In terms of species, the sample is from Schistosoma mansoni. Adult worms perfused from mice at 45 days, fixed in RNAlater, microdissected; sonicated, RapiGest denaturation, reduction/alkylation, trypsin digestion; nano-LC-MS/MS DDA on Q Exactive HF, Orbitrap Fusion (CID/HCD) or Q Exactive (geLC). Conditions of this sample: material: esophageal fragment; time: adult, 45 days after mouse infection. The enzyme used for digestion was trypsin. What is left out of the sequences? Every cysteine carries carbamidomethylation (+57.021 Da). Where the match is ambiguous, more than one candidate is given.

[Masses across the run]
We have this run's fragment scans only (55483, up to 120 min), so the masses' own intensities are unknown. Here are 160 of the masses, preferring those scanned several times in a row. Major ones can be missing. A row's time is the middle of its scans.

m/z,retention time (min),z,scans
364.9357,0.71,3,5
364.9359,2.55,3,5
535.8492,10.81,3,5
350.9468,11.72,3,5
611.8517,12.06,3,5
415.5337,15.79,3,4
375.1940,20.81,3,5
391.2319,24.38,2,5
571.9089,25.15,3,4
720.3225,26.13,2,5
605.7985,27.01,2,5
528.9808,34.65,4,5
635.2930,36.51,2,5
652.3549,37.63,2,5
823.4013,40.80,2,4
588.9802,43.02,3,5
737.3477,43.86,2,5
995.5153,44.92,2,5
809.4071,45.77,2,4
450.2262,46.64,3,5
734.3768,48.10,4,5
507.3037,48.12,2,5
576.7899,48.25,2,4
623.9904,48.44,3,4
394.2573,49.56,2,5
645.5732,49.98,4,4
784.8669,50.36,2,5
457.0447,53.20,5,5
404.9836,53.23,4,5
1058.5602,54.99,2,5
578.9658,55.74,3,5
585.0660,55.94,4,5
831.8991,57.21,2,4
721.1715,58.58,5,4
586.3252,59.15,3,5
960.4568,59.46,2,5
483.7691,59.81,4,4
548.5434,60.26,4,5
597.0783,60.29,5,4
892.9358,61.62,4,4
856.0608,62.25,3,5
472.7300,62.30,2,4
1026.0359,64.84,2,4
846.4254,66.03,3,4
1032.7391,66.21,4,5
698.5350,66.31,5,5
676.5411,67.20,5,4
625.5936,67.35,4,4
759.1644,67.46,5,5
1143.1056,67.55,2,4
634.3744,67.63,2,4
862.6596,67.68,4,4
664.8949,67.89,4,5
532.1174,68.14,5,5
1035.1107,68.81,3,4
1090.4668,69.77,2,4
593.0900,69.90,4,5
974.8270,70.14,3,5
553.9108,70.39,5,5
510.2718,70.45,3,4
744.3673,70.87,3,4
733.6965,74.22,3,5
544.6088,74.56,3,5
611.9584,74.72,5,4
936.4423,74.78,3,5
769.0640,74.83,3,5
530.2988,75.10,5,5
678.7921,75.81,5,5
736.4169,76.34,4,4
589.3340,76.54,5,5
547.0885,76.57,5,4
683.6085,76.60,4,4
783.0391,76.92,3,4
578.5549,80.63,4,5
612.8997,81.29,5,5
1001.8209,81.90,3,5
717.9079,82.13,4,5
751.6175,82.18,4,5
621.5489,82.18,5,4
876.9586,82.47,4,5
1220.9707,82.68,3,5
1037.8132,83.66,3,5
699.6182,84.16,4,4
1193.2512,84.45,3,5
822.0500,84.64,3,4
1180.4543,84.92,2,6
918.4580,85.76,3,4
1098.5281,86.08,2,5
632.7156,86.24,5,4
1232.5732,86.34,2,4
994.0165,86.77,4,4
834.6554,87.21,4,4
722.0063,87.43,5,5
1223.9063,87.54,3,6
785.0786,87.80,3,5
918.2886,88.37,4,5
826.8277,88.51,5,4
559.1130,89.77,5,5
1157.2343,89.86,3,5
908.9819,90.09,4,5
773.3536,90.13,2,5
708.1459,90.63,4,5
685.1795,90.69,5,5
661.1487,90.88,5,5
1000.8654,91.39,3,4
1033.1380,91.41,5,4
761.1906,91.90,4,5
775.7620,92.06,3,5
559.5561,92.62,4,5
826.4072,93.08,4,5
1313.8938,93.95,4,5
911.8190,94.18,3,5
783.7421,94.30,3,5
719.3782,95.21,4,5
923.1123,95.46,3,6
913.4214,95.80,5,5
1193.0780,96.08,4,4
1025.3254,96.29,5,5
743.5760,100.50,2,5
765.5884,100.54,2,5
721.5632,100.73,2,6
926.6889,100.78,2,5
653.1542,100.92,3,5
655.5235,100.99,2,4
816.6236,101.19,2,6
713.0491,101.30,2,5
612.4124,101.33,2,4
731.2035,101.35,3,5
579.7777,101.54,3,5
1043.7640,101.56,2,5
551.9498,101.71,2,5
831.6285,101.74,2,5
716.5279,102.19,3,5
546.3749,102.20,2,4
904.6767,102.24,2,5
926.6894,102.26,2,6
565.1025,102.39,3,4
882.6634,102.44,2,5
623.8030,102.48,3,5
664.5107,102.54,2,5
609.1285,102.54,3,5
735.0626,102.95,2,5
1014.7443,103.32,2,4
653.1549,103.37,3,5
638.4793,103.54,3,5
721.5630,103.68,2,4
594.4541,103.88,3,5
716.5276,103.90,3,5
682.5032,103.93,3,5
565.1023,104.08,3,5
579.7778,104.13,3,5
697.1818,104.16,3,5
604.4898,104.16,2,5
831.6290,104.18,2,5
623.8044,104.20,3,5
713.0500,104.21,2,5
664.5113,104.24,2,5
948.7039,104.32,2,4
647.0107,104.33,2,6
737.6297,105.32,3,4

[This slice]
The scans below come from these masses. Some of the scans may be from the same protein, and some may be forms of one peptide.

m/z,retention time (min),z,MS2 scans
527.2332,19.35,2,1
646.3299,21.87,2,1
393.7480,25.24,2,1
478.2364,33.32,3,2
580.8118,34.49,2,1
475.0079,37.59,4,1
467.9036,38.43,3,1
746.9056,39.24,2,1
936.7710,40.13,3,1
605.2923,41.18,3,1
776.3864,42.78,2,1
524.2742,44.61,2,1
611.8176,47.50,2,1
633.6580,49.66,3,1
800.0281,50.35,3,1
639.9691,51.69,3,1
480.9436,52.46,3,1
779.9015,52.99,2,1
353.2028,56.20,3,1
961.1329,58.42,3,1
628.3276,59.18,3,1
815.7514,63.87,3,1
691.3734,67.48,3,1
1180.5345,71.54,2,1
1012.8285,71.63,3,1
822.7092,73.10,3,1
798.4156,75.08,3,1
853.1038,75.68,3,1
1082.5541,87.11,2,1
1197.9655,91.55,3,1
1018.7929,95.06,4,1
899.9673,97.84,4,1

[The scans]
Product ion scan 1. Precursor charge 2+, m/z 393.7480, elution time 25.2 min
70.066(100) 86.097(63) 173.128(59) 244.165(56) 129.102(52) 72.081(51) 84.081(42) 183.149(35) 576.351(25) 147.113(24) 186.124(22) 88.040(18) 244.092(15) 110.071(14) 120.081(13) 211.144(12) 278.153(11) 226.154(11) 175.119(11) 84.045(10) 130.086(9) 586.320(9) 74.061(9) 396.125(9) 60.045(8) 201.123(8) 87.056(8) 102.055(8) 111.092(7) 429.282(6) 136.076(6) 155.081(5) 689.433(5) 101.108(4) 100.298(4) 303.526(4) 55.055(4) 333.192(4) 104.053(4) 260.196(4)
Possible sequences:
- PLFGKPK	high, 99%
Source protein: Calcium-binding protein 39-like (G4VB16)
Fragment assignments:
70.066 imm(P)
84.081 imm(K-NH3)
86.097 imm(L/I)
101.108 imm(K)
120.081 imm(F)
129.102 y(1)-H2O
130.086 y(1)-NH3
147.113 y(1)
183.149 a(2)
186.124 int(GK)
211.144 b(2)
226.154 y(2)-H2O
244.165 y(2)
333.192 int(FGK)
429.282 y(4)
576.351 y(5)
689.433 y(6)

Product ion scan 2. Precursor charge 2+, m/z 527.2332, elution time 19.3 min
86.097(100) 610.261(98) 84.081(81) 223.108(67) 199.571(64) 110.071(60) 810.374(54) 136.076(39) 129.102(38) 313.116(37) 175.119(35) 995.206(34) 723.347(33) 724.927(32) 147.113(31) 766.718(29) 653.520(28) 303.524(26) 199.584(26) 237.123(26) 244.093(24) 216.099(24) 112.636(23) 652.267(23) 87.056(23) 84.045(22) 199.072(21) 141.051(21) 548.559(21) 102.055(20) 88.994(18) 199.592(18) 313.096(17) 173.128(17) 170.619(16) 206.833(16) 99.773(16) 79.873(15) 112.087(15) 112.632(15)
Possible sequences:
- NESLSTSCR	medium, 70%
Source protein: Homeobox protein six-related (A0A3Q0KVJ6), if the peptide is right
Fragment assignments:
84.045 imm(E-H2O)
86.097 imm(L/I)
87.056 a(1)
102.055 imm(E)
112.087 imm(R-NH3)
175.119 y(1)
216.099 a(2)
244.093 b(2)
313.116 b(3)-H2O
610.261 y(5)
723.347 y(6)
810.374 y(7)

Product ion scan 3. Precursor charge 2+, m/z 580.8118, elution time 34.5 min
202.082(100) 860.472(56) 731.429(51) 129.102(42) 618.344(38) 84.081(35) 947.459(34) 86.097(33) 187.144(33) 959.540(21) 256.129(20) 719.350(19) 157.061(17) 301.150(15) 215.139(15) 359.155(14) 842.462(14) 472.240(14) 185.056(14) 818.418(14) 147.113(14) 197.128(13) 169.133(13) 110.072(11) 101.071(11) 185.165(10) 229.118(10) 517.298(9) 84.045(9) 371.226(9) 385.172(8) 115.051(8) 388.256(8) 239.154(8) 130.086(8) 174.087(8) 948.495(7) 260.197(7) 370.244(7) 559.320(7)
Possible sequences:
- SNVELTEQIK	high, 99%
Source protein: Homeobox protein six-related (A0A3Q0KVJ6)
Fragment assignments:
84.045 imm(E-H2O)
84.081 imm(K-NH3)
86.097 imm(L/I)
101.071 imm(Q)
129.102 y(1)-H2O
130.086 y(1)-NH3
147.113 y(1)
174.087 a(2)
185.056 b(2)-NH3
187.144 int(LT-CO)
197.128 int(LT-H2O)
202.082 b(2)
215.139 int(LT)
229.118 int(VE)
260.197 y(2)
301.150 b(3)
359.155 int(TEQ)
370.244 y(3)-H2O
371.226 y(3)-NH3
388.256 y(3)
472.240 int(LTEQ)
517.298 y(4)
618.344 y(5)
731.429 y(6)
842.462 y(7)-H2O
860.472 y(7)
959.540 y(8)

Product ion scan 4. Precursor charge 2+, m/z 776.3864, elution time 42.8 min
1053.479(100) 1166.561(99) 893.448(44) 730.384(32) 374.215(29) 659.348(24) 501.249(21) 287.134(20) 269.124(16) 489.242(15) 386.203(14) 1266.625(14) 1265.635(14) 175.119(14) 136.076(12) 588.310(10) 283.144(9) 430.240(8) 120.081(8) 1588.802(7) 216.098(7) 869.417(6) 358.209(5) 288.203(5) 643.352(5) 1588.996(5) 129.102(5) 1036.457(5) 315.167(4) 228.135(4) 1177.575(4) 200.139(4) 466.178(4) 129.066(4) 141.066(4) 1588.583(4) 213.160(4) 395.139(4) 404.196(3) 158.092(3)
Possible sequences:
- ASQVLCYAAVDAQR	high, 99%
Source protein: DNA damage-binding protein 1 (A0A3Q0KTB3)
Fragment assignments:
136.076 imm(Y)
141.066 b(2)-H2O
158.092 y(1)-NH3
175.119 y(1)
200.139 int(QV-CO)
213.160 int(VL)
216.098 int(SQ)
228.135 int(QV)
269.124 b(3)-H2O
287.134 b(3)
315.167 int(SQV)
358.209 a(4)
374.215 y(3)
386.203 b(4)
395.139 int(CYA)
466.178 int(CYAA)
489.242 y(4)
501.249 int(QVLC)
588.310 y(5)
659.348 y(6)
730.384 y(7)
893.448 y(8)
1036.457 y(9)-NH3
1053.479 y(9)
1166.561 y(10)
1265.635 y(11)

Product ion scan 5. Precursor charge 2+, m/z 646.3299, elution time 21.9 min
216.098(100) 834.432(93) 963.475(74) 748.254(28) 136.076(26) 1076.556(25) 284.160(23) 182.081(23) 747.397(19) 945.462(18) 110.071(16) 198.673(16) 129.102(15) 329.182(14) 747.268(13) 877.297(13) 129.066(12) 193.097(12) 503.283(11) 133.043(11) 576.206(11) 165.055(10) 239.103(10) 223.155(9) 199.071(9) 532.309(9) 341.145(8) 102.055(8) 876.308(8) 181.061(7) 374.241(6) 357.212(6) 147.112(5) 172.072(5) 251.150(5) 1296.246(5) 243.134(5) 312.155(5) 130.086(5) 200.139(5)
Possible sequences:
- TNIESTNSAQVK	high, 99%
Source protein: Homeobox protein six-related (A0A3Q0KVJ6)
Fragment assignments:
102.055 imm(E)
129.102 y(1)-H2O
130.086 y(1)-NH3
147.112 y(1)
199.071 b(2)-NH3
216.098 b(2)
243.134 int(IE)
312.155 b(3)-NH3
329.182 b(3)
357.212 y(3)-NH3
374.241 y(3)
532.309 y(5)
747.397 y(7)
834.432 y(8)
945.462 y(9)-H2O
963.475 y(9)
1076.556 y(10)

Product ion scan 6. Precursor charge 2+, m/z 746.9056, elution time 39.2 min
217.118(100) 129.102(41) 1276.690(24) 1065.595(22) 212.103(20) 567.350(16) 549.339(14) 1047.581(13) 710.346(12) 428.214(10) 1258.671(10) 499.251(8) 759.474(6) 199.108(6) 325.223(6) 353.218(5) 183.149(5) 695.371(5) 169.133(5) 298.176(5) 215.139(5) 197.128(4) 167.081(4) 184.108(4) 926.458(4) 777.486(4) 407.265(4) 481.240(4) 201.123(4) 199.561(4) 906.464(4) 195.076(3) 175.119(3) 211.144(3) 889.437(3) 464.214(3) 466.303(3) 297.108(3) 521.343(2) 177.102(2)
Possible sequences:
- ELKPVPISSNPNPT	fairly high, 90%
Source protein: Calcium-binding protein 39-like (G4VB16)
Fragment assignments:
169.133 int(PV-CO)
183.149 int(PI-CO)
184.108 int(NP-CO)
197.128 int(PV)
199.108 y(2)-H2O
201.123 int(IS)
211.144 int(PI)
212.103 int(NP)
215.139 a(2)
217.118 y(2)
298.176 int(PIS)
325.223 int(KPV)
353.218 b(3)-H2O
407.265 int(PVPI)
428.214 y(4)
499.251 int(PISSN)
549.339 b(5)-H2O
567.350 b(5)
759.474 b(7)-H2O
777.486 b(7)
926.458 y(9)
1047.581 b(10)-H2O
1065.595 b(10)
1258.671 b(12)-H2O
1276.690 b(12)

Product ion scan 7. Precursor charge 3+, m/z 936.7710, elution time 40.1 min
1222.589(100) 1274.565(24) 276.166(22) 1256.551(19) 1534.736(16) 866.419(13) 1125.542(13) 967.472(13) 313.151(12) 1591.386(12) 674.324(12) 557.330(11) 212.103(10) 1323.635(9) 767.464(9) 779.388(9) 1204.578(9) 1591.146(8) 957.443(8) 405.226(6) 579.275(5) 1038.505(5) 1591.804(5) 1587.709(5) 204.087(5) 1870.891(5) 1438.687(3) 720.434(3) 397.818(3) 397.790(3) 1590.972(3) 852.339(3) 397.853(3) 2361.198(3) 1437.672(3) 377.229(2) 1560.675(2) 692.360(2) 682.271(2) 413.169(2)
Possible sequences:
- GPLHPGDPADESTPNTPSATSSLTSDTR	high, 99%
Source protein: Putative cullin (A0A3Q0KPR6)
Fragment assignments:
212.103 int(PN)
276.166 y(2)
313.151 int(TPN)
377.229 a(4)
405.226 b(4)
413.169 int(PADE)
579.275 y(5)
674.324 b(7)
692.360 y(6)
779.388 y(7)
866.419 y(8)
957.443 b(10)
967.472 y(9)
1038.505 y(10)
1125.542 y(11)
1204.578 y(12)-H2O
1222.589 y(12)
1256.551 b(13)-H2O
1274.565 b(13)
1323.635 y(13)
1437.672 y(14)
1438.687 y(14) isotope
1534.736 y(15)

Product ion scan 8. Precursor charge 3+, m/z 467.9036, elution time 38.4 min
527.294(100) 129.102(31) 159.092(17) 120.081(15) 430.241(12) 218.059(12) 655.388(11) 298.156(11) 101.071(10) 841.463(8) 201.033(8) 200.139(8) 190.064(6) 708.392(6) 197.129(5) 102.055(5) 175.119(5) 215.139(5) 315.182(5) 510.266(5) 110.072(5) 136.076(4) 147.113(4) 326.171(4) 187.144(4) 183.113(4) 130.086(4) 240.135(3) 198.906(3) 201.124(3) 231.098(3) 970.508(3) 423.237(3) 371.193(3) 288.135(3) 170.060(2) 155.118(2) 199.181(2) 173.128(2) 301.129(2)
Possible sequences:
- GCLTEWKPPTGR	high, 99%
Source protein: DNA damage-binding protein 1 (A0A3Q0KTB3)
Fragment assignments:
102.055 imm(E)
159.092 imm(W)
175.119 y(1)
187.144 int(LT-CO)
190.064 a(2)
197.129 int(LT-H2O)
215.139 int(LT)
218.059 b(2)
231.098 int(TE)
315.182 int(WK)
430.241 y(4)
510.266 y(5)-NH3
527.294 y(5)
655.388 y(6)
841.463 y(7)
970.508 y(8)

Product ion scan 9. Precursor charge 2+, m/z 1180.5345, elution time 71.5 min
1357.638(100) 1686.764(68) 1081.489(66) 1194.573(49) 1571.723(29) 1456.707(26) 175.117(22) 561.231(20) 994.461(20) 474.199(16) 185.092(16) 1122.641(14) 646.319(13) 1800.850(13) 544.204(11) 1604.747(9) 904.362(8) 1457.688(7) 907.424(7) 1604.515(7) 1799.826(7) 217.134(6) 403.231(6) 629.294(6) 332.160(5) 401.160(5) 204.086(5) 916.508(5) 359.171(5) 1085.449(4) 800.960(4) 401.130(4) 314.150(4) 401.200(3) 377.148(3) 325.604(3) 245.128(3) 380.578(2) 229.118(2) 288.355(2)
Possible sequences:
- SPFNDIDDVYLSSNFNELDR	high, 99%
Source protein: Homeobox protein six-related (A0A3Q0KVJ6)
Fragment assignments:
175.117 y(1)
185.092 b(2)
217.134 int(PF-CO)
229.118 int(DI)
245.128 int(PF)
314.150 b(3)-H2O
332.160 b(3)
359.171 int(PFN)
377.148 int(FND)
403.231 y(3)
474.199 int(PFND)
544.204 b(5)-NH3
561.231 b(5)
629.294 y(5)-NH3
646.319 y(5)
904.362 b(8)
907.424 y(7)
994.461 y(8)
1081.489 y(9)
1194.573 y(10)
1357.638 y(11)
1456.707 y(12)
1571.723 y(13)
1686.764 y(14)
1799.826 y(15)

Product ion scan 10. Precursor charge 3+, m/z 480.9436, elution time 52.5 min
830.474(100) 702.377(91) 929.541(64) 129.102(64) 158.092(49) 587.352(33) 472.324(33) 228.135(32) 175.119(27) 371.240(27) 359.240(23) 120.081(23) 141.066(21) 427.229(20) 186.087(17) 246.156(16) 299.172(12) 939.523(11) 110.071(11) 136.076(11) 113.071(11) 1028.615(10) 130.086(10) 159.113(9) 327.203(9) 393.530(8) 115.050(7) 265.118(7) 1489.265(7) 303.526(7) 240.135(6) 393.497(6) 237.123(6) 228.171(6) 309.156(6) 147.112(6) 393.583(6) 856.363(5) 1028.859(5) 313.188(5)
Possible sequences:
- NALNVVKDDLLAR	high, 99%
Source protein: Homeobox protein six-related (A0A3Q0KVJ6)
Fragment assignments:
158.092 a(2)
175.119 y(1)
186.087 b(2)
228.135 int(LN)
228.171 int(VK)
246.156 y(2)
299.172 b(3)
313.188 int(NVV)
327.203 int(LNV)
359.240 y(3)
472.324 y(4)
587.352 y(5)
702.377 y(6)
830.474 y(7)
929.541 y(8)
1028.615 y(9)

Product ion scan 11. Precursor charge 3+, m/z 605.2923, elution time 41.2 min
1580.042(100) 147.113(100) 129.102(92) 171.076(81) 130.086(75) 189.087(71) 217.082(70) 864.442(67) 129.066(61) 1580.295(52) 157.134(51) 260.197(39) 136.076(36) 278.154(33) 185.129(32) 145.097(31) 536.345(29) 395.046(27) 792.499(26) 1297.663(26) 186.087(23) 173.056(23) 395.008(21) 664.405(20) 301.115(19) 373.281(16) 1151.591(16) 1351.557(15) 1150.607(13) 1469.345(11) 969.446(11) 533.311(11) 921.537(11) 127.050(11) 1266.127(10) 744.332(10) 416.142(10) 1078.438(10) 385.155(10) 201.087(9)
Possible sequences:
- TDDGQFNDEKQYLIK	high, 99%
Source protein: Calcium-binding protein 39-like (G4VB16)
Fragment assignments:
129.102 y(1)-H2O
130.086 y(1)-NH3
136.076 imm(Y)
147.113 y(1)
189.087 a(2)
217.082 b(2)
260.197 y(2)
301.115 int(DGQ)
373.281 y(3)
416.142 int(DDGQ)
533.311 int(KQYL)
536.345 y(4)
664.405 y(5)
792.499 y(6)
921.537 y(7)
1150.607 y(9)

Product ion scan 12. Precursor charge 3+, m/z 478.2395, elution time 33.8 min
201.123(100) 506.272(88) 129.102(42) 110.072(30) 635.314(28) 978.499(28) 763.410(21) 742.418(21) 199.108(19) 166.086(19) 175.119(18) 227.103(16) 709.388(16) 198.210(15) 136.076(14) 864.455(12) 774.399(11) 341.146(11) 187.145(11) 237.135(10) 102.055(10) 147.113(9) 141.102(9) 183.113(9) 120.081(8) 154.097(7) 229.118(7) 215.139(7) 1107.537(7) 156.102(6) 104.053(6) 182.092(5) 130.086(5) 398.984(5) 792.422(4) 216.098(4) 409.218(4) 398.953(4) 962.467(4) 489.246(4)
Possible sequences:
- DLPENTKEPSFR	high, 99%
Source protein: DNA damage-binding protein 1 (A0A3Q0KTB3)
Fragment assignments:
102.055 imm(E)
120.081 imm(F)
175.119 y(1)
199.108 int(PE-CO)
201.123 a(2)
216.098 int(NT)
227.103 int(PE)
229.118 b(2)
341.146 int(PEN)
409.218 y(3)
489.246 y(4)-NH3
506.272 y(4)
635.314 y(5)
763.410 y(6)
864.455 y(7)
978.499 y(8)
1107.537 y(9)

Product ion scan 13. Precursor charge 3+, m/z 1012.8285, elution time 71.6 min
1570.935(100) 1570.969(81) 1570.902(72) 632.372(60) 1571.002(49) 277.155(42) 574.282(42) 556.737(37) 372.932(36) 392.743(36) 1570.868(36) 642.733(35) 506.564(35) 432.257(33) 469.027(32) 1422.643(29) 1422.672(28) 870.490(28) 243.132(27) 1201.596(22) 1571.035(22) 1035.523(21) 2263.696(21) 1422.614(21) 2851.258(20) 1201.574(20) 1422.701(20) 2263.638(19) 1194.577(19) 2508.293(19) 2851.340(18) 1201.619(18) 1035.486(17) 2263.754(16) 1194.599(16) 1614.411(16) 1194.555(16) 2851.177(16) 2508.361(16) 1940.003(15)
Possible sequences:
- LYMVHLLSEDISAAANN[Deamidated]GTSNSDSLSAVR	low, 45%
- LYMVHLLSEDISAAANNGTSN[Deamidated]SDSLSAVR	very low, 25%
- LYMVHLLSEDISAAAN[Deamidated]NGTSNSDSLSAVR	very low, 15%
- LYMVHLLSEDISAAANNGTSNSDSLSAVR picked at isotope +1	very low, 5%
A deamidated peptide is hard to tell from a heavier isotope of the unmodified one.
Source protein: DNA damage-binding protein 1 (A0A3Q0KTB3)
Fragment assignments for the leading candidate:
277.155 b(2)
432.257 y(4)
632.372 y(6)
870.490 b(7)
1201.596 b(10)
1422.643 y(14)
1422.672 b(28)-H2O²⁺

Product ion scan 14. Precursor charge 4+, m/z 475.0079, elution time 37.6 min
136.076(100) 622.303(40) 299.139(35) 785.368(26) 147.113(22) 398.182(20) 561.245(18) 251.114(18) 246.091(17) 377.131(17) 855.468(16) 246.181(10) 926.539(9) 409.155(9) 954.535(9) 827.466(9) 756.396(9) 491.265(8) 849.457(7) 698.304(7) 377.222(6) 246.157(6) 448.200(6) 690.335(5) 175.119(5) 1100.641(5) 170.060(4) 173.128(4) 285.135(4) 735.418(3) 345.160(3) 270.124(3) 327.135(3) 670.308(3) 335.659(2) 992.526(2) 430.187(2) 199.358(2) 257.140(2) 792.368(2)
Possible sequences:
- [Acetyl]-AHFYHVTTQRPTAVVK	high, 99%
Source protein: DNA damage-binding protein 1 (A0A3Q0KTB3)
Fragment assignments:
136.076 imm(Y)
147.113 y(1)
173.128 y(3)²⁺
246.181 y(2)
251.114 b(2)
257.140 int(HF-CO)
285.135 int(HF)
398.182 b(3)
448.200 int(HFY)
561.245 b(4)
670.308 a(5)
698.304 b(5)
1100.641 y(10)
Probable co-eluting peptide: YYMNMVK (2+, m/z 474.72): b(2) 327.135, y(3) 377.222, y(4) 491.265, y(5) 622.303, y(6) 785.368

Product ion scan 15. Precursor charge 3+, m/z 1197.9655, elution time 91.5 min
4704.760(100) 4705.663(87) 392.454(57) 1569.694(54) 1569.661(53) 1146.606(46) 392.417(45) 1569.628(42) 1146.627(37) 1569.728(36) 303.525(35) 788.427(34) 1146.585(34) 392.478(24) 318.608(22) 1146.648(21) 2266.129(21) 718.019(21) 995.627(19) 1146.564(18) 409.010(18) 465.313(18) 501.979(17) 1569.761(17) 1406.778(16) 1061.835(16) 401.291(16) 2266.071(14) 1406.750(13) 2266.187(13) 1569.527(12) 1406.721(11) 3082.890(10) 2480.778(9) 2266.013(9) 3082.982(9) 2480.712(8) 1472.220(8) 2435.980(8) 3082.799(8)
Possible sequences:
- IELLGETATPESIAYLDNGVVFIGSTLGDSQLIR	low, 60%
Source protein: DNA damage-binding protein 1 (A0A3Q0KTB3), if the peptide is right
Fragment assignments:
401.291 y(3)
788.427 y(7)
1146.606 y(11)
1406.750 y(13)

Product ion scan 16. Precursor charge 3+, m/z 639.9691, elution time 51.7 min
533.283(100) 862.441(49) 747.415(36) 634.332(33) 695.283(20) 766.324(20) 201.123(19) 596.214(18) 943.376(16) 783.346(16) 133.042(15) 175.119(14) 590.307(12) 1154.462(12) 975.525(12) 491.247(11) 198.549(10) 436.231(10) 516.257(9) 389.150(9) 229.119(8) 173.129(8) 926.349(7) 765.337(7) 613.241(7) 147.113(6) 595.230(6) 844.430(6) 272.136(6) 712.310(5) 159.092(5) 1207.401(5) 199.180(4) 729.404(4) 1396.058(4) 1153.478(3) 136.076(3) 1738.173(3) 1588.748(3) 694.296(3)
Possible sequences:
- QMSHEVACIDLTPFNR	high, 99%
Source protein: DNA damage-binding protein 1 (A0A3Q0KTB3)
Fragment assignments:
133.042 imm(C(cam))
175.119 y(1)
201.123 int(EV-CO)
229.119 int(EV)
272.136 y(2)-NH3
389.150 int(CID)
436.231 y(3)
516.257 y(4)-NH3
533.283 y(4)
595.230 b(5)-H2O
596.214 b(5)-NH3
613.241 b(5)
634.332 y(5)
694.296 b(6)-H2O
695.283 b(6)-NH3
712.310 b(6)
729.404 y(6)-H2O
747.415 y(6)
765.337 b(7)-H2O
766.324 b(7)-NH3
783.346 b(7)
844.430 y(7)-H2O
862.441 y(7)
926.349 b(8)-NH3
943.376 b(8)
975.525 y(8)
1153.478 b(10)-H2O
1154.462 b(10)-NH3

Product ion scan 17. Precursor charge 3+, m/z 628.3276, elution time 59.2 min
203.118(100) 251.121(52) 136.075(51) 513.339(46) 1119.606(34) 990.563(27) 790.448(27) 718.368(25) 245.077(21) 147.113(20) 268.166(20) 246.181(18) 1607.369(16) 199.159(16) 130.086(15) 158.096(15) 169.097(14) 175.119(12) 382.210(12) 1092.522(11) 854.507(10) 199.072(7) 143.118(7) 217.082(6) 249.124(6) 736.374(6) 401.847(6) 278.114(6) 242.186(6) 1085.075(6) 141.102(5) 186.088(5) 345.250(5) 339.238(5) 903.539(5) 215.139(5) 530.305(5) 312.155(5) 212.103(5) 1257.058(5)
Possible sequences:
- FMDELKESLYNPAVVK	high, 99%
Source protein: Complex I-49kD (A0A5K4FC35)
Fragment assignments:
130.086 y(1)-NH3
136.075 imm(Y)
141.102 int(PA-CO)
147.113 y(1)
169.097 int(PA)
199.072 int(ES-H2O)
212.103 int(NP)
217.082 int(ES)
242.186 int(LK)
245.077 int(DE)
246.181 y(2)
251.121 a(2)
268.166 int(PAV)
278.114 int(YN)
345.250 y(3)
382.210 int(NPAV)
513.339 y(5)
790.448 y(7)
903.539 y(8)
990.563 y(9)
1119.606 y(10)

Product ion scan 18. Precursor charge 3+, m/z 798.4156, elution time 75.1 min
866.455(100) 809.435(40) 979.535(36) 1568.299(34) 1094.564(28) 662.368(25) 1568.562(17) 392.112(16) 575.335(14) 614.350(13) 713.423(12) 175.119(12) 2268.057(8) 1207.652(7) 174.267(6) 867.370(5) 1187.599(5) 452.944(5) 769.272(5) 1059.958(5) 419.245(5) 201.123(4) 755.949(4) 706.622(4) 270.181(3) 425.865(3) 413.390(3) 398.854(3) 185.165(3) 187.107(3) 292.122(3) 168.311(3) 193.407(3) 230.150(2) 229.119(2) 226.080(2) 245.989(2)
Possible sequences:
- TKDVGIVSAEDALDLGFSGVMLR	high, 99%
Source protein: Complex I-49kD (A0A5K4FC35)
Fragment assignments:
175.119 y(1)
187.107 int(VS)
201.123 int(LD-CO)
229.119 int(LD)
230.150 b(2)
270.181 int(VGI)
419.245 y(3)
575.335 y(5)
614.350 b(6)
662.368 y(6)
713.423 b(7)
809.435 y(7)
866.455 y(8)
979.535 y(9)
1094.564 y(10)
1207.652 y(11)

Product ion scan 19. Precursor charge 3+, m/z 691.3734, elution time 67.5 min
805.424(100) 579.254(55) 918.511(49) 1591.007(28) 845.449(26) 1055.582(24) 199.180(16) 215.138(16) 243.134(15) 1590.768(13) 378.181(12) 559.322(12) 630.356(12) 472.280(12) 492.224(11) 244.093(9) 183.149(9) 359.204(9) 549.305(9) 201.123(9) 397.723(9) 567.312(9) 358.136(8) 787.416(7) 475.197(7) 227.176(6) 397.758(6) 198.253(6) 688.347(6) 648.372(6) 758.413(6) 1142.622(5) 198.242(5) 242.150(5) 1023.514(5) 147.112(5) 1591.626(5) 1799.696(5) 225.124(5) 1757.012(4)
Possible sequences:
- ELIQTVNENIIILSNCAK	fairly high, 90%
Source protein: Calcium-binding protein 39-like (G4VB16)
Fragment assignments:
147.112 y(1)
199.180 int(LI-CO)
201.123 y(2)-NH3
215.138 a(2)
225.124 b(2)-H2O
227.176 int(LI)
242.150 int(IQ)
243.134 b(2)
244.093 int(NE)
358.136 int(NEN)
378.181 y(3)
475.197 y(4)-NH3
492.224 y(4)
567.312 b(5)-H2O
579.254 y(5)
787.416 y(7)-H2O
805.424 y(7)
918.511 y(8)
1023.514 b(9)-H2O

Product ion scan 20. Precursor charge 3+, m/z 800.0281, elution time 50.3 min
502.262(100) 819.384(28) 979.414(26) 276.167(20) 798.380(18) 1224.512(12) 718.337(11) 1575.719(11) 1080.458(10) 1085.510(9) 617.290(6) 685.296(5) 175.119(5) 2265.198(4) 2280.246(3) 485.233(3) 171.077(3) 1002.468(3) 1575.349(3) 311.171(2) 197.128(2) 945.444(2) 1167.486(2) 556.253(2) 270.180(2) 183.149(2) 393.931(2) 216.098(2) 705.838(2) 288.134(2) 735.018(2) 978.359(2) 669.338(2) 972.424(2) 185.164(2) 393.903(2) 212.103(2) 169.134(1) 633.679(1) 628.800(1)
Possible sequences:
- IPVNMNEFGTAGSTCTTDPETR	high, 99%
Source protein: DNA damage-binding protein 1 (A0A3Q0KTB3)
Fragment assignments:
169.134 int(PV-CO)
175.119 y(1)
183.149 a(2)
197.128 int(PV)
216.098 int(AGS)
276.167 y(2)
311.171 int(PVN)
485.233 y(4)-NH3
502.262 y(4)
556.253 int(PVNMN)
617.290 y(5)
669.338 b(6)
685.296 int(PVNMNE)
718.337 y(6)
798.380 b(7)
819.384 y(7)
945.444 b(8)
979.414 y(8)
1002.468 b(9)
1080.458 y(9)
1085.510 b(10)-H2O
1167.486 y(10)
1224.512 y(11)

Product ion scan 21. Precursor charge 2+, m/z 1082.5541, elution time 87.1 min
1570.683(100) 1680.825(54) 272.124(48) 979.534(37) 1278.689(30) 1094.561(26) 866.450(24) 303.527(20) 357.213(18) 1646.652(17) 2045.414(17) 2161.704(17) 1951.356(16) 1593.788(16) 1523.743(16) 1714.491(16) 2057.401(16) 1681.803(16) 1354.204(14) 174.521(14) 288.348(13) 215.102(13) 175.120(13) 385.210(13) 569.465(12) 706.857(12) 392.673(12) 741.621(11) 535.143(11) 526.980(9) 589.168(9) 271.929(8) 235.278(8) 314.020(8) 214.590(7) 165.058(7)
Compared with scan 18, this peptide measures about 229.13 Da lighter. Shared peaks include that scan's y(1), y(8), y(9) and y(10). Shifted by that mass: scan 18's b(6) to 385.210 (b(4) here).
Possible sequences:
- DVGIVSAEDALDLGFSGVMLR	high, 99%
Source protein: Complex I-49kD (A0A5K4FC35)
Fragment assignments:
175.120 y(1)
215.102 b(2)
272.124 b(3)
357.213 a(4)
385.210 b(4)
866.450 y(8)
979.534 y(9)
1094.561 y(10)
1278.689 y(12)
1593.788 y(15)
1680.825 y(16)

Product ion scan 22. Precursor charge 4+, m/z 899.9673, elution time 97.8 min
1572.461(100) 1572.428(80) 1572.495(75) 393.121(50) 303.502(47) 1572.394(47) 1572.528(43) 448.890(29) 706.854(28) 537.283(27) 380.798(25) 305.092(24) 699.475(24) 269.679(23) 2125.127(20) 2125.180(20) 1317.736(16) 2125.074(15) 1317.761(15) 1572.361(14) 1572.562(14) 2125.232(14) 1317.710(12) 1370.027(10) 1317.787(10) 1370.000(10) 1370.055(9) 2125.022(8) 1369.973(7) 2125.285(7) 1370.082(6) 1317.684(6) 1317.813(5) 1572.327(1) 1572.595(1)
Possible sequences: none found

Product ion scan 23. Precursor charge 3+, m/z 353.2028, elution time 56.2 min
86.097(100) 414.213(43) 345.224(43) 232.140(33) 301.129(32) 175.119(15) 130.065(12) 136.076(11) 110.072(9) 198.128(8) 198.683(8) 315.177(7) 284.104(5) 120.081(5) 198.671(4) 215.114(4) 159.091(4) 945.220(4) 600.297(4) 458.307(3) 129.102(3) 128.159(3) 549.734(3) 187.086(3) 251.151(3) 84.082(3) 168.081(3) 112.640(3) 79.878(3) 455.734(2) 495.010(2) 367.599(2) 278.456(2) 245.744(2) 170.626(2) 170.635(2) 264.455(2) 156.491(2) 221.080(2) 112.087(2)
Possible sequences:
- YHLWLIGR	high, 99%
Source protein: Homeobox protein six-related (A0A3Q0KVJ6)
Fragment assignments:
86.097 imm(L/I)
110.072 imm(H)
112.087 imm(R-NH3)
136.076 imm(Y)
159.091 imm(W)
175.119 y(1)
215.114 y(2)-NH3
232.140 y(2)
251.151 int(HL)
301.129 b(2)
345.224 y(3)
414.213 b(3)
458.307 y(4)
600.297 b(4)

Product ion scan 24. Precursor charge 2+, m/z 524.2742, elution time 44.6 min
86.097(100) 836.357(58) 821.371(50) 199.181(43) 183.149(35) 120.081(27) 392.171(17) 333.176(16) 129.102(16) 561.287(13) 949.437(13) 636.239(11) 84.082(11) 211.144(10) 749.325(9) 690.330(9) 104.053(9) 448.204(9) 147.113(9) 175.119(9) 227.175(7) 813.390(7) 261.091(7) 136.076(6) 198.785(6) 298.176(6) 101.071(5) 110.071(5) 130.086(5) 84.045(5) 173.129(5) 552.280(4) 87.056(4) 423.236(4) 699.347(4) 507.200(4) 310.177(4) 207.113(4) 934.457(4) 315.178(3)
Possible sequences:
- LIMELDGEK	high, 99%
Source protein: Complex I-49kD (A0A5K4FC35)
Fragment assignments:
84.045 imm(E-H2O)
84.082 imm(K-NH3)
86.097 imm(L/I)
104.053 imm(M)
129.102 y(1)-H2O
130.086 y(1)-NH3
147.113 y(1)
199.181 a(2)
227.175 b(2)
261.091 int(ME)
333.176 y(3)
448.204 y(4)
561.287 y(5)
690.330 y(6)
821.371 y(7)
934.457 y(8)

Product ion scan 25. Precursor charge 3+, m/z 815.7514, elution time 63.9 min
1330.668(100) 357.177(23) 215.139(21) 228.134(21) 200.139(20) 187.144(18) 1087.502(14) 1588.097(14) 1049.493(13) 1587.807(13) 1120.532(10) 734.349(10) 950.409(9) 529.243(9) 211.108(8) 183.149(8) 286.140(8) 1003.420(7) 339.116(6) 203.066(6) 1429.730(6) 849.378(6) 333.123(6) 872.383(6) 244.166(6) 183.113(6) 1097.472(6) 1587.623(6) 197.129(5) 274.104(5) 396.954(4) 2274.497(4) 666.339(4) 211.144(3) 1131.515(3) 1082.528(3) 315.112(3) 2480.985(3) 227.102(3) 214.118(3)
Possible sequences:
- NLEICTALTVPIASLDCDSKPK	fairly high, 90%
Source protein: Homeobox protein six-related (A0A3Q0KVJ6)
Fragment assignments:
183.149 int(PI-CO)
187.144 int(LT-CO)
197.129 int(VP)
200.139 a(2)
203.066 int(DS)
211.108 b(2)-NH3
211.144 int(PI)
215.139 int(LT)
228.134 b(2)
244.166 y(2)
315.112 int(CTA-H2O)
333.123 int(CTA)
357.177 b(3)
734.349 y(6)
849.378 y(7)
1049.493 y(9)
1120.532 y(10)
1330.668 y(12)
1429.730 y(13)

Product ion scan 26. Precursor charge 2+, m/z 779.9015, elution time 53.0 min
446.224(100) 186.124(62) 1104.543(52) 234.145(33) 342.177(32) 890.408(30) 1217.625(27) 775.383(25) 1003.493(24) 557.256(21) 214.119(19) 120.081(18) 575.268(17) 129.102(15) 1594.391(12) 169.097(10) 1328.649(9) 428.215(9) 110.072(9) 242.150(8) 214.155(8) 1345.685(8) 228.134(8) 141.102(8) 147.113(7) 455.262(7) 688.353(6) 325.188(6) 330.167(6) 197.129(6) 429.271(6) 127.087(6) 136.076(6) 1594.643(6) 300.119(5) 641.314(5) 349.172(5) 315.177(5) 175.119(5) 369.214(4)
Possible sequences:
- NVQLTLDSIEPDSK	high, 99%
Source protein: DNA damage-binding protein 1 (A0A3Q0KTB3)
Fragment assignments:
129.102 y(1)-H2O
147.113 y(1)
186.124 a(2)
214.119 b(2)
214.155 int(QL-CO)
228.134 int(VQ)
234.145 y(2)
242.150 int(QL)
300.119 int(PDS)
330.167 int(TLD)
342.177 b(3)
349.172 y(3)
428.215 y(4)-H2O
446.224 y(4)
455.262 b(4)
557.256 y(5)-H2O
575.268 y(5)
688.353 y(6)
775.383 y(7)
890.408 y(8)
1003.493 y(9)
1104.543 y(10)
1217.625 y(11)
1328.649 y(12)-NH3
1345.685 y(12)

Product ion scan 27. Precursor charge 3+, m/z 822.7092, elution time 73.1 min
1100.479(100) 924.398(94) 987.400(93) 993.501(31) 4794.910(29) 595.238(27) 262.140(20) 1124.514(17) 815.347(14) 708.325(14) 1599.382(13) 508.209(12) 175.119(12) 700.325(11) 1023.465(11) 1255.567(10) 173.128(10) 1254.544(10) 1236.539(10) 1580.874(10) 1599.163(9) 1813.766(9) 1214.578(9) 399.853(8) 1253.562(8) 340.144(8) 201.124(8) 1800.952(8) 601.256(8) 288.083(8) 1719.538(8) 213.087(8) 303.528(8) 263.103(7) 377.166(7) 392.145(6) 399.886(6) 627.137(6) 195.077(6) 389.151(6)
Possible sequences:
- MAHNFVDGDLIETVTDLSMDDK	high, 99%
Source protein: DNA damage-binding protein 1 (A0A3Q0KTB3)
Fragment assignments:
173.128 int(TV-CO)
201.124 int(TV)
262.140 y(2)
288.083 int(DGD)
340.144 b(3)
377.166 y(3)
508.209 y(4)
595.238 y(5)
601.256 b(5)
700.325 b(6)
708.325 y(6)
815.347 b(7)
924.398 y(8)
987.400 b(9)
1023.465 y(9)
1100.479 b(10)
1124.514 y(10)
1236.539 y(11)-NH3
1253.562 y(11)

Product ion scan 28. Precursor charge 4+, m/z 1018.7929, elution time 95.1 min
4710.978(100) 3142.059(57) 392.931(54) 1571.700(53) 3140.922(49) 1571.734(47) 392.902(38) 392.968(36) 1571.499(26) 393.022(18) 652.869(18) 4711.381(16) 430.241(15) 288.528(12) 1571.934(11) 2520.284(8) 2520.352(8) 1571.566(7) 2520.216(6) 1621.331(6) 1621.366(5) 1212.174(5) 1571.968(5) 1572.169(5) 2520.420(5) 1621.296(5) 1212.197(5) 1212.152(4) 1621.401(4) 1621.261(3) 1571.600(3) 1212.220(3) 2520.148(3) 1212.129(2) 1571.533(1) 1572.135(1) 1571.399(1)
Possible sequences: unidentified

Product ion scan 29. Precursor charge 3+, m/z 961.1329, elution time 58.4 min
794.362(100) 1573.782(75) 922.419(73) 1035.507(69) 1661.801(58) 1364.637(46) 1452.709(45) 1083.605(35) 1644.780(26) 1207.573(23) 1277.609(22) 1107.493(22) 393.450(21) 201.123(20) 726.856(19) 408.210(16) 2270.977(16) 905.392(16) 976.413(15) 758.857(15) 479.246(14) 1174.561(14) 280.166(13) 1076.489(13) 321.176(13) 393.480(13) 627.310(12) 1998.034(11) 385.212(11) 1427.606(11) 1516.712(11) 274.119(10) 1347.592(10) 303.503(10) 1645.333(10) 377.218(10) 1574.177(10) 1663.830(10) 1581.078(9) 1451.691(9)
Possible sequences:
- ALLSSSSDSCVLPSLSNQLQSNNASSSK	fairly high, 90%
Source protein: DNA damage-binding protein 1 (A0A3Q0KTB3)
Fragment assignments:
201.123 int(LS)
321.176 y(3)
408.210 y(4)
479.246 y(5)
627.310 int(PSLSNQ)
794.362 y(8)
905.392 y(9)-NH3
922.419 y(9)
1035.507 y(10)
1107.493 b(11)
1277.609 y(12)
1347.592 y(13)-NH3
1364.637 y(13)
1644.780 y(16)-NH3
1661.801 y(16)

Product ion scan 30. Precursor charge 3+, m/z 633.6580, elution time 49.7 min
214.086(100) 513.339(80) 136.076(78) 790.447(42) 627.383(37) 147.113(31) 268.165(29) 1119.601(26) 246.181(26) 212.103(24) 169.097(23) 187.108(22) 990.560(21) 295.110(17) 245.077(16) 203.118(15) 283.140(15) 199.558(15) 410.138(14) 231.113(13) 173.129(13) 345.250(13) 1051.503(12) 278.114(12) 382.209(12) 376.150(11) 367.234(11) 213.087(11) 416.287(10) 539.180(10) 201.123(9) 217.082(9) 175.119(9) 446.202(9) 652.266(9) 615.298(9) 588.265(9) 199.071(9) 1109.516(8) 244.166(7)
Relative to scan 17, this peptide measures about 15.99 Da heavier. Shared peaks include scan 17's y(1), y(2), y(3), y(5), y(7), y(9) and y(10).
Possible sequences:
- FM[Oxidation]DELKESLYNPAVVK	high, 99%
Source protein: Complex I-49kD (A0A5K4FC35)
Fragment assignments:
136.076 imm(Y)
147.113 y(1)
169.097 int(PA)
173.129 y(3)²⁺
199.071 int(ES-H2O)
201.123 int(SL)
212.103 int(NP)
217.082 int(ES)
231.113 b(2)-CH4SO
245.077 int(DE)
246.181 y(2)
268.165 int(PAV)
278.114 int(YN)
283.140 int(NPA)
295.110 b(2)
345.250 y(3)
367.234 int(PAVV)
382.209 int(NPAV)
410.138 b(3)
416.287 y(4)
446.202 b(7)-H2O²⁺
513.339 y(5)
539.180 b(4)
588.265 b(5)-CH4SO
627.383 y(6)
652.266 b(5)
790.447 y(7)
990.560 y(9)
1109.516 b(9)
1119.601 y(10)

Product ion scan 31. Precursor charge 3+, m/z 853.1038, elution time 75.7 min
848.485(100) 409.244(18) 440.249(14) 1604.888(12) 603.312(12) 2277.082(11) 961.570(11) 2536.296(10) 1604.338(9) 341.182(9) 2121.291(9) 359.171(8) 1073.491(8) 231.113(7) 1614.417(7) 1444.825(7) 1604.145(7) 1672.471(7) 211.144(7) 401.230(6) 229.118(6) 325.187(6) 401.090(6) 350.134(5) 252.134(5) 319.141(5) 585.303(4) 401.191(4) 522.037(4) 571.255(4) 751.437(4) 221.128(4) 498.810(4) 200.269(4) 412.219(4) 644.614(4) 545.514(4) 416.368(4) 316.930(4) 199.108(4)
Possible sequences:
- FTQPINSFDLDNGFLPTAAVYVK	low, 60%
Source protein: Homeobox protein six-related (A0A3Q0KVJ6), if the peptide is right
Fragment assignments:
199.108 int(PT)
211.144 int(PI)
221.128 a(2)
229.118 int(DL)
231.113 b(2)-H2O
319.141 int(NGF)
325.187 int(PIN)
341.182 int(PTAA)
350.134 int(SFD)
359.171 b(3)-H2O
409.244 y(3)
412.219 int(PINS)
440.249 int(TQPI)
603.312 int(PTAAVY)
751.437 y(7)
848.485 y(8)
961.570 y(9)

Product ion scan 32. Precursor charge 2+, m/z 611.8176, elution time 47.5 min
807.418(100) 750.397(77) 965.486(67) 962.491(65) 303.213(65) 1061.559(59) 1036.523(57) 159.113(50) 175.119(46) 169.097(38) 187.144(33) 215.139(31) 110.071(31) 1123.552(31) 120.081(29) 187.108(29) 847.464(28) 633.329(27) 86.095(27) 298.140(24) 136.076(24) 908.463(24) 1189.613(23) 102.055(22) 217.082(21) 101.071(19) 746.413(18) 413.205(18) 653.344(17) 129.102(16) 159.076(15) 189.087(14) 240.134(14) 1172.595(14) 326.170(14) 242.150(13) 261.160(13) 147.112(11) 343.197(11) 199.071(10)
Possible sequences:
- VSAGTGPSMFLR	high, 99%
Source protein: DNA damage-binding protein 1 (A0A3Q0KTB3)
Fragment assignments:
86.095 imm(L/I)
120.081 imm(F)
159.076 int(SA)
159.113 a(2)
169.097 b(2)-H2O
175.119 y(1)
187.108 b(2)
240.134 b(3)-H2O
261.160 int(FL)
653.344 y(5)
750.397 y(6)
807.418 y(7)
908.463 y(8)
965.486 y(9)
1036.523 y(10)
1123.552 y(11)

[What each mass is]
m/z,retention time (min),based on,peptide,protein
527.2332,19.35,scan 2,NESLSTSCR (uncertain),"Homeobox protein six-related (A0A3Q0KVJ6), if the peptide is right"
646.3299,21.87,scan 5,TNIESTNSAQVK,Homeobox protein six-related (A0A3Q0KVJ6)
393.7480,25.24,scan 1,PLFGKPK,Calcium-binding protein 39-like (G4VB16)
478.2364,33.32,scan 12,DLPENTKEPSFR,DNA damage-binding protein 1 (A0A3Q0KTB3)
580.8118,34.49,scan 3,SNVELTEQIK,Homeobox protein six-related (A0A3Q0KVJ6)
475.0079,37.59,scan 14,[Acetyl]-AHFYHVTTQRPTAVVK,DNA damage-binding protein 1 (A0A3Q0KTB3)
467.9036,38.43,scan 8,GCLTEWKPPTGR,DNA damage-binding protein 1 (A0A3Q0KTB3)
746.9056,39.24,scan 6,ELKPVPISSNPNPT,Calcium-binding protein 39-like (G4VB16)
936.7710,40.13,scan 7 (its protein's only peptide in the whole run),GPLHPGDPADESTPNTPSATSSLTSDTR,Putative cullin (A0A3Q0KPR6) (rests on one peptide)
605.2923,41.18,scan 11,TDDGQFNDEKQYLIK,Calcium-binding protein 39-like (G4VB16)
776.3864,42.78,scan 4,ASQVLCYAAVDAQR,DNA damage-binding protein 1 (A0A3Q0KTB3)
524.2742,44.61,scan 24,LIMELDGEK,Complex I-49kD (A0A5K4FC35)
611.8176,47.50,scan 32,VSAGTGPSMFLR,DNA damage-binding protein 1 (A0A3Q0KTB3)
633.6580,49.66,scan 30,FM[Oxidation]DELKESLYNPAVVK,Complex I-49kD (A0A5K4FC35)
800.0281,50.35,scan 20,IPVNMNEFGTAGSTCTTDPETR,DNA damage-binding protein 1 (A0A3Q0KTB3)
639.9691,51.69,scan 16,QMSHEVACIDLTPFNR,DNA damage-binding protein 1 (A0A3Q0KTB3)
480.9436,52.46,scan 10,NALNVVKDDLLAR,Homeobox protein six-related (A0A3Q0KVJ6)
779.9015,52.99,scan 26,NVQLTLDSIEPDSK,DNA damage-binding protein 1 (A0A3Q0KTB3)
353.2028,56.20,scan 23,YHLWLIGR,Homeobox protein six-related (A0A3Q0KVJ6)
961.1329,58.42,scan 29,ALLSSSSDSCVLPSLSNQLQSNNASSSK,DNA damage-binding protein 1 (A0A3Q0KTB3)
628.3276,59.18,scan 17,FMDELKESLYNPAVVK,Complex I-49kD (A0A5K4FC35)
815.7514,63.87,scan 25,NLEICTALTVPIASLDCDSKPK,Homeobox protein six-related (A0A3Q0KVJ6)
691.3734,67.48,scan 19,ELIQTVNENIIILSNCAK,Calcium-binding protein 39-like (G4VB16)
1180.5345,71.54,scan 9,SPFNDIDDVYLSSNFNELDR,Homeobox protein six-related (A0A3Q0KVJ6)
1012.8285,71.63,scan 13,LYMVHLLSEDISAAANN[Deamidated]GTSNSDSLSAVR (uncertain),DNA damage-binding protein 1 (A0A3Q0KTB3)
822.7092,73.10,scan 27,MAHNFVDGDLIETVTDLSMDDK,DNA damage-binding protein 1 (A0A3Q0KTB3)
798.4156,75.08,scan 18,TKDVGIVSAEDALDLGFSGVMLR,Complex I-49kD (A0A5K4FC35)
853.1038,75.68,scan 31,FTQPINSFDLDNGFLPTAAVYVK (uncertain),"Homeobox protein six-related (A0A3Q0KVJ6), if the peptide is right"
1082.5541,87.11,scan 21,DVGIVSAEDALDLGFSGVMLR,Complex I-49kD (A0A5K4FC35)
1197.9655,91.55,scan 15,IELLGETATPESIAYLDNGVVFIGSTLGDSQLIR (uncertain),"DNA damage-binding protein 1 (A0A3Q0KTB3), if the peptide is right"
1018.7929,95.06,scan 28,unassigned,-
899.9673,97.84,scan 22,unassigned,-

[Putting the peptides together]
- Scans 1, 6, 11 and 19: 4 peptides of Calcium-binding protein 39-like (G4VB16). These scans cover residues 2-8, 12-29, 328-342 and 346-359 of its 359 residues.
- Scans 3, 5, 9, 10, 23 and 25: 6 peptides of Homeobox protein six-related (A0A3Q0KVJ6). These scans cover residues 30-49, 206-215, 345-357, 414-425 and 599-628 of its 1193 residues. Scans 2 and 31 may belong here too.
- Scans 4, 8, 12, 13, 14, 16, 20, 26, 27, 29 and 32: 11 peptides of DNA damage-binding protein 1 (A0A3Q0KTB3). These scans cover residues 2-17, 216-229, 268-281, 291-319, 529-540, 581-596, 709-720, 1067-1106, 1269-1290 and 1299-1320 of its 1338 residues. Scan 15 may belong here too.
- Scans 17, 18, 21, 24 and 30: 4 peptides of Complex I-49kD (A0A5K4FC35). These scans cover residues 41-56, 94-102 and 269-291 of its 460 residues.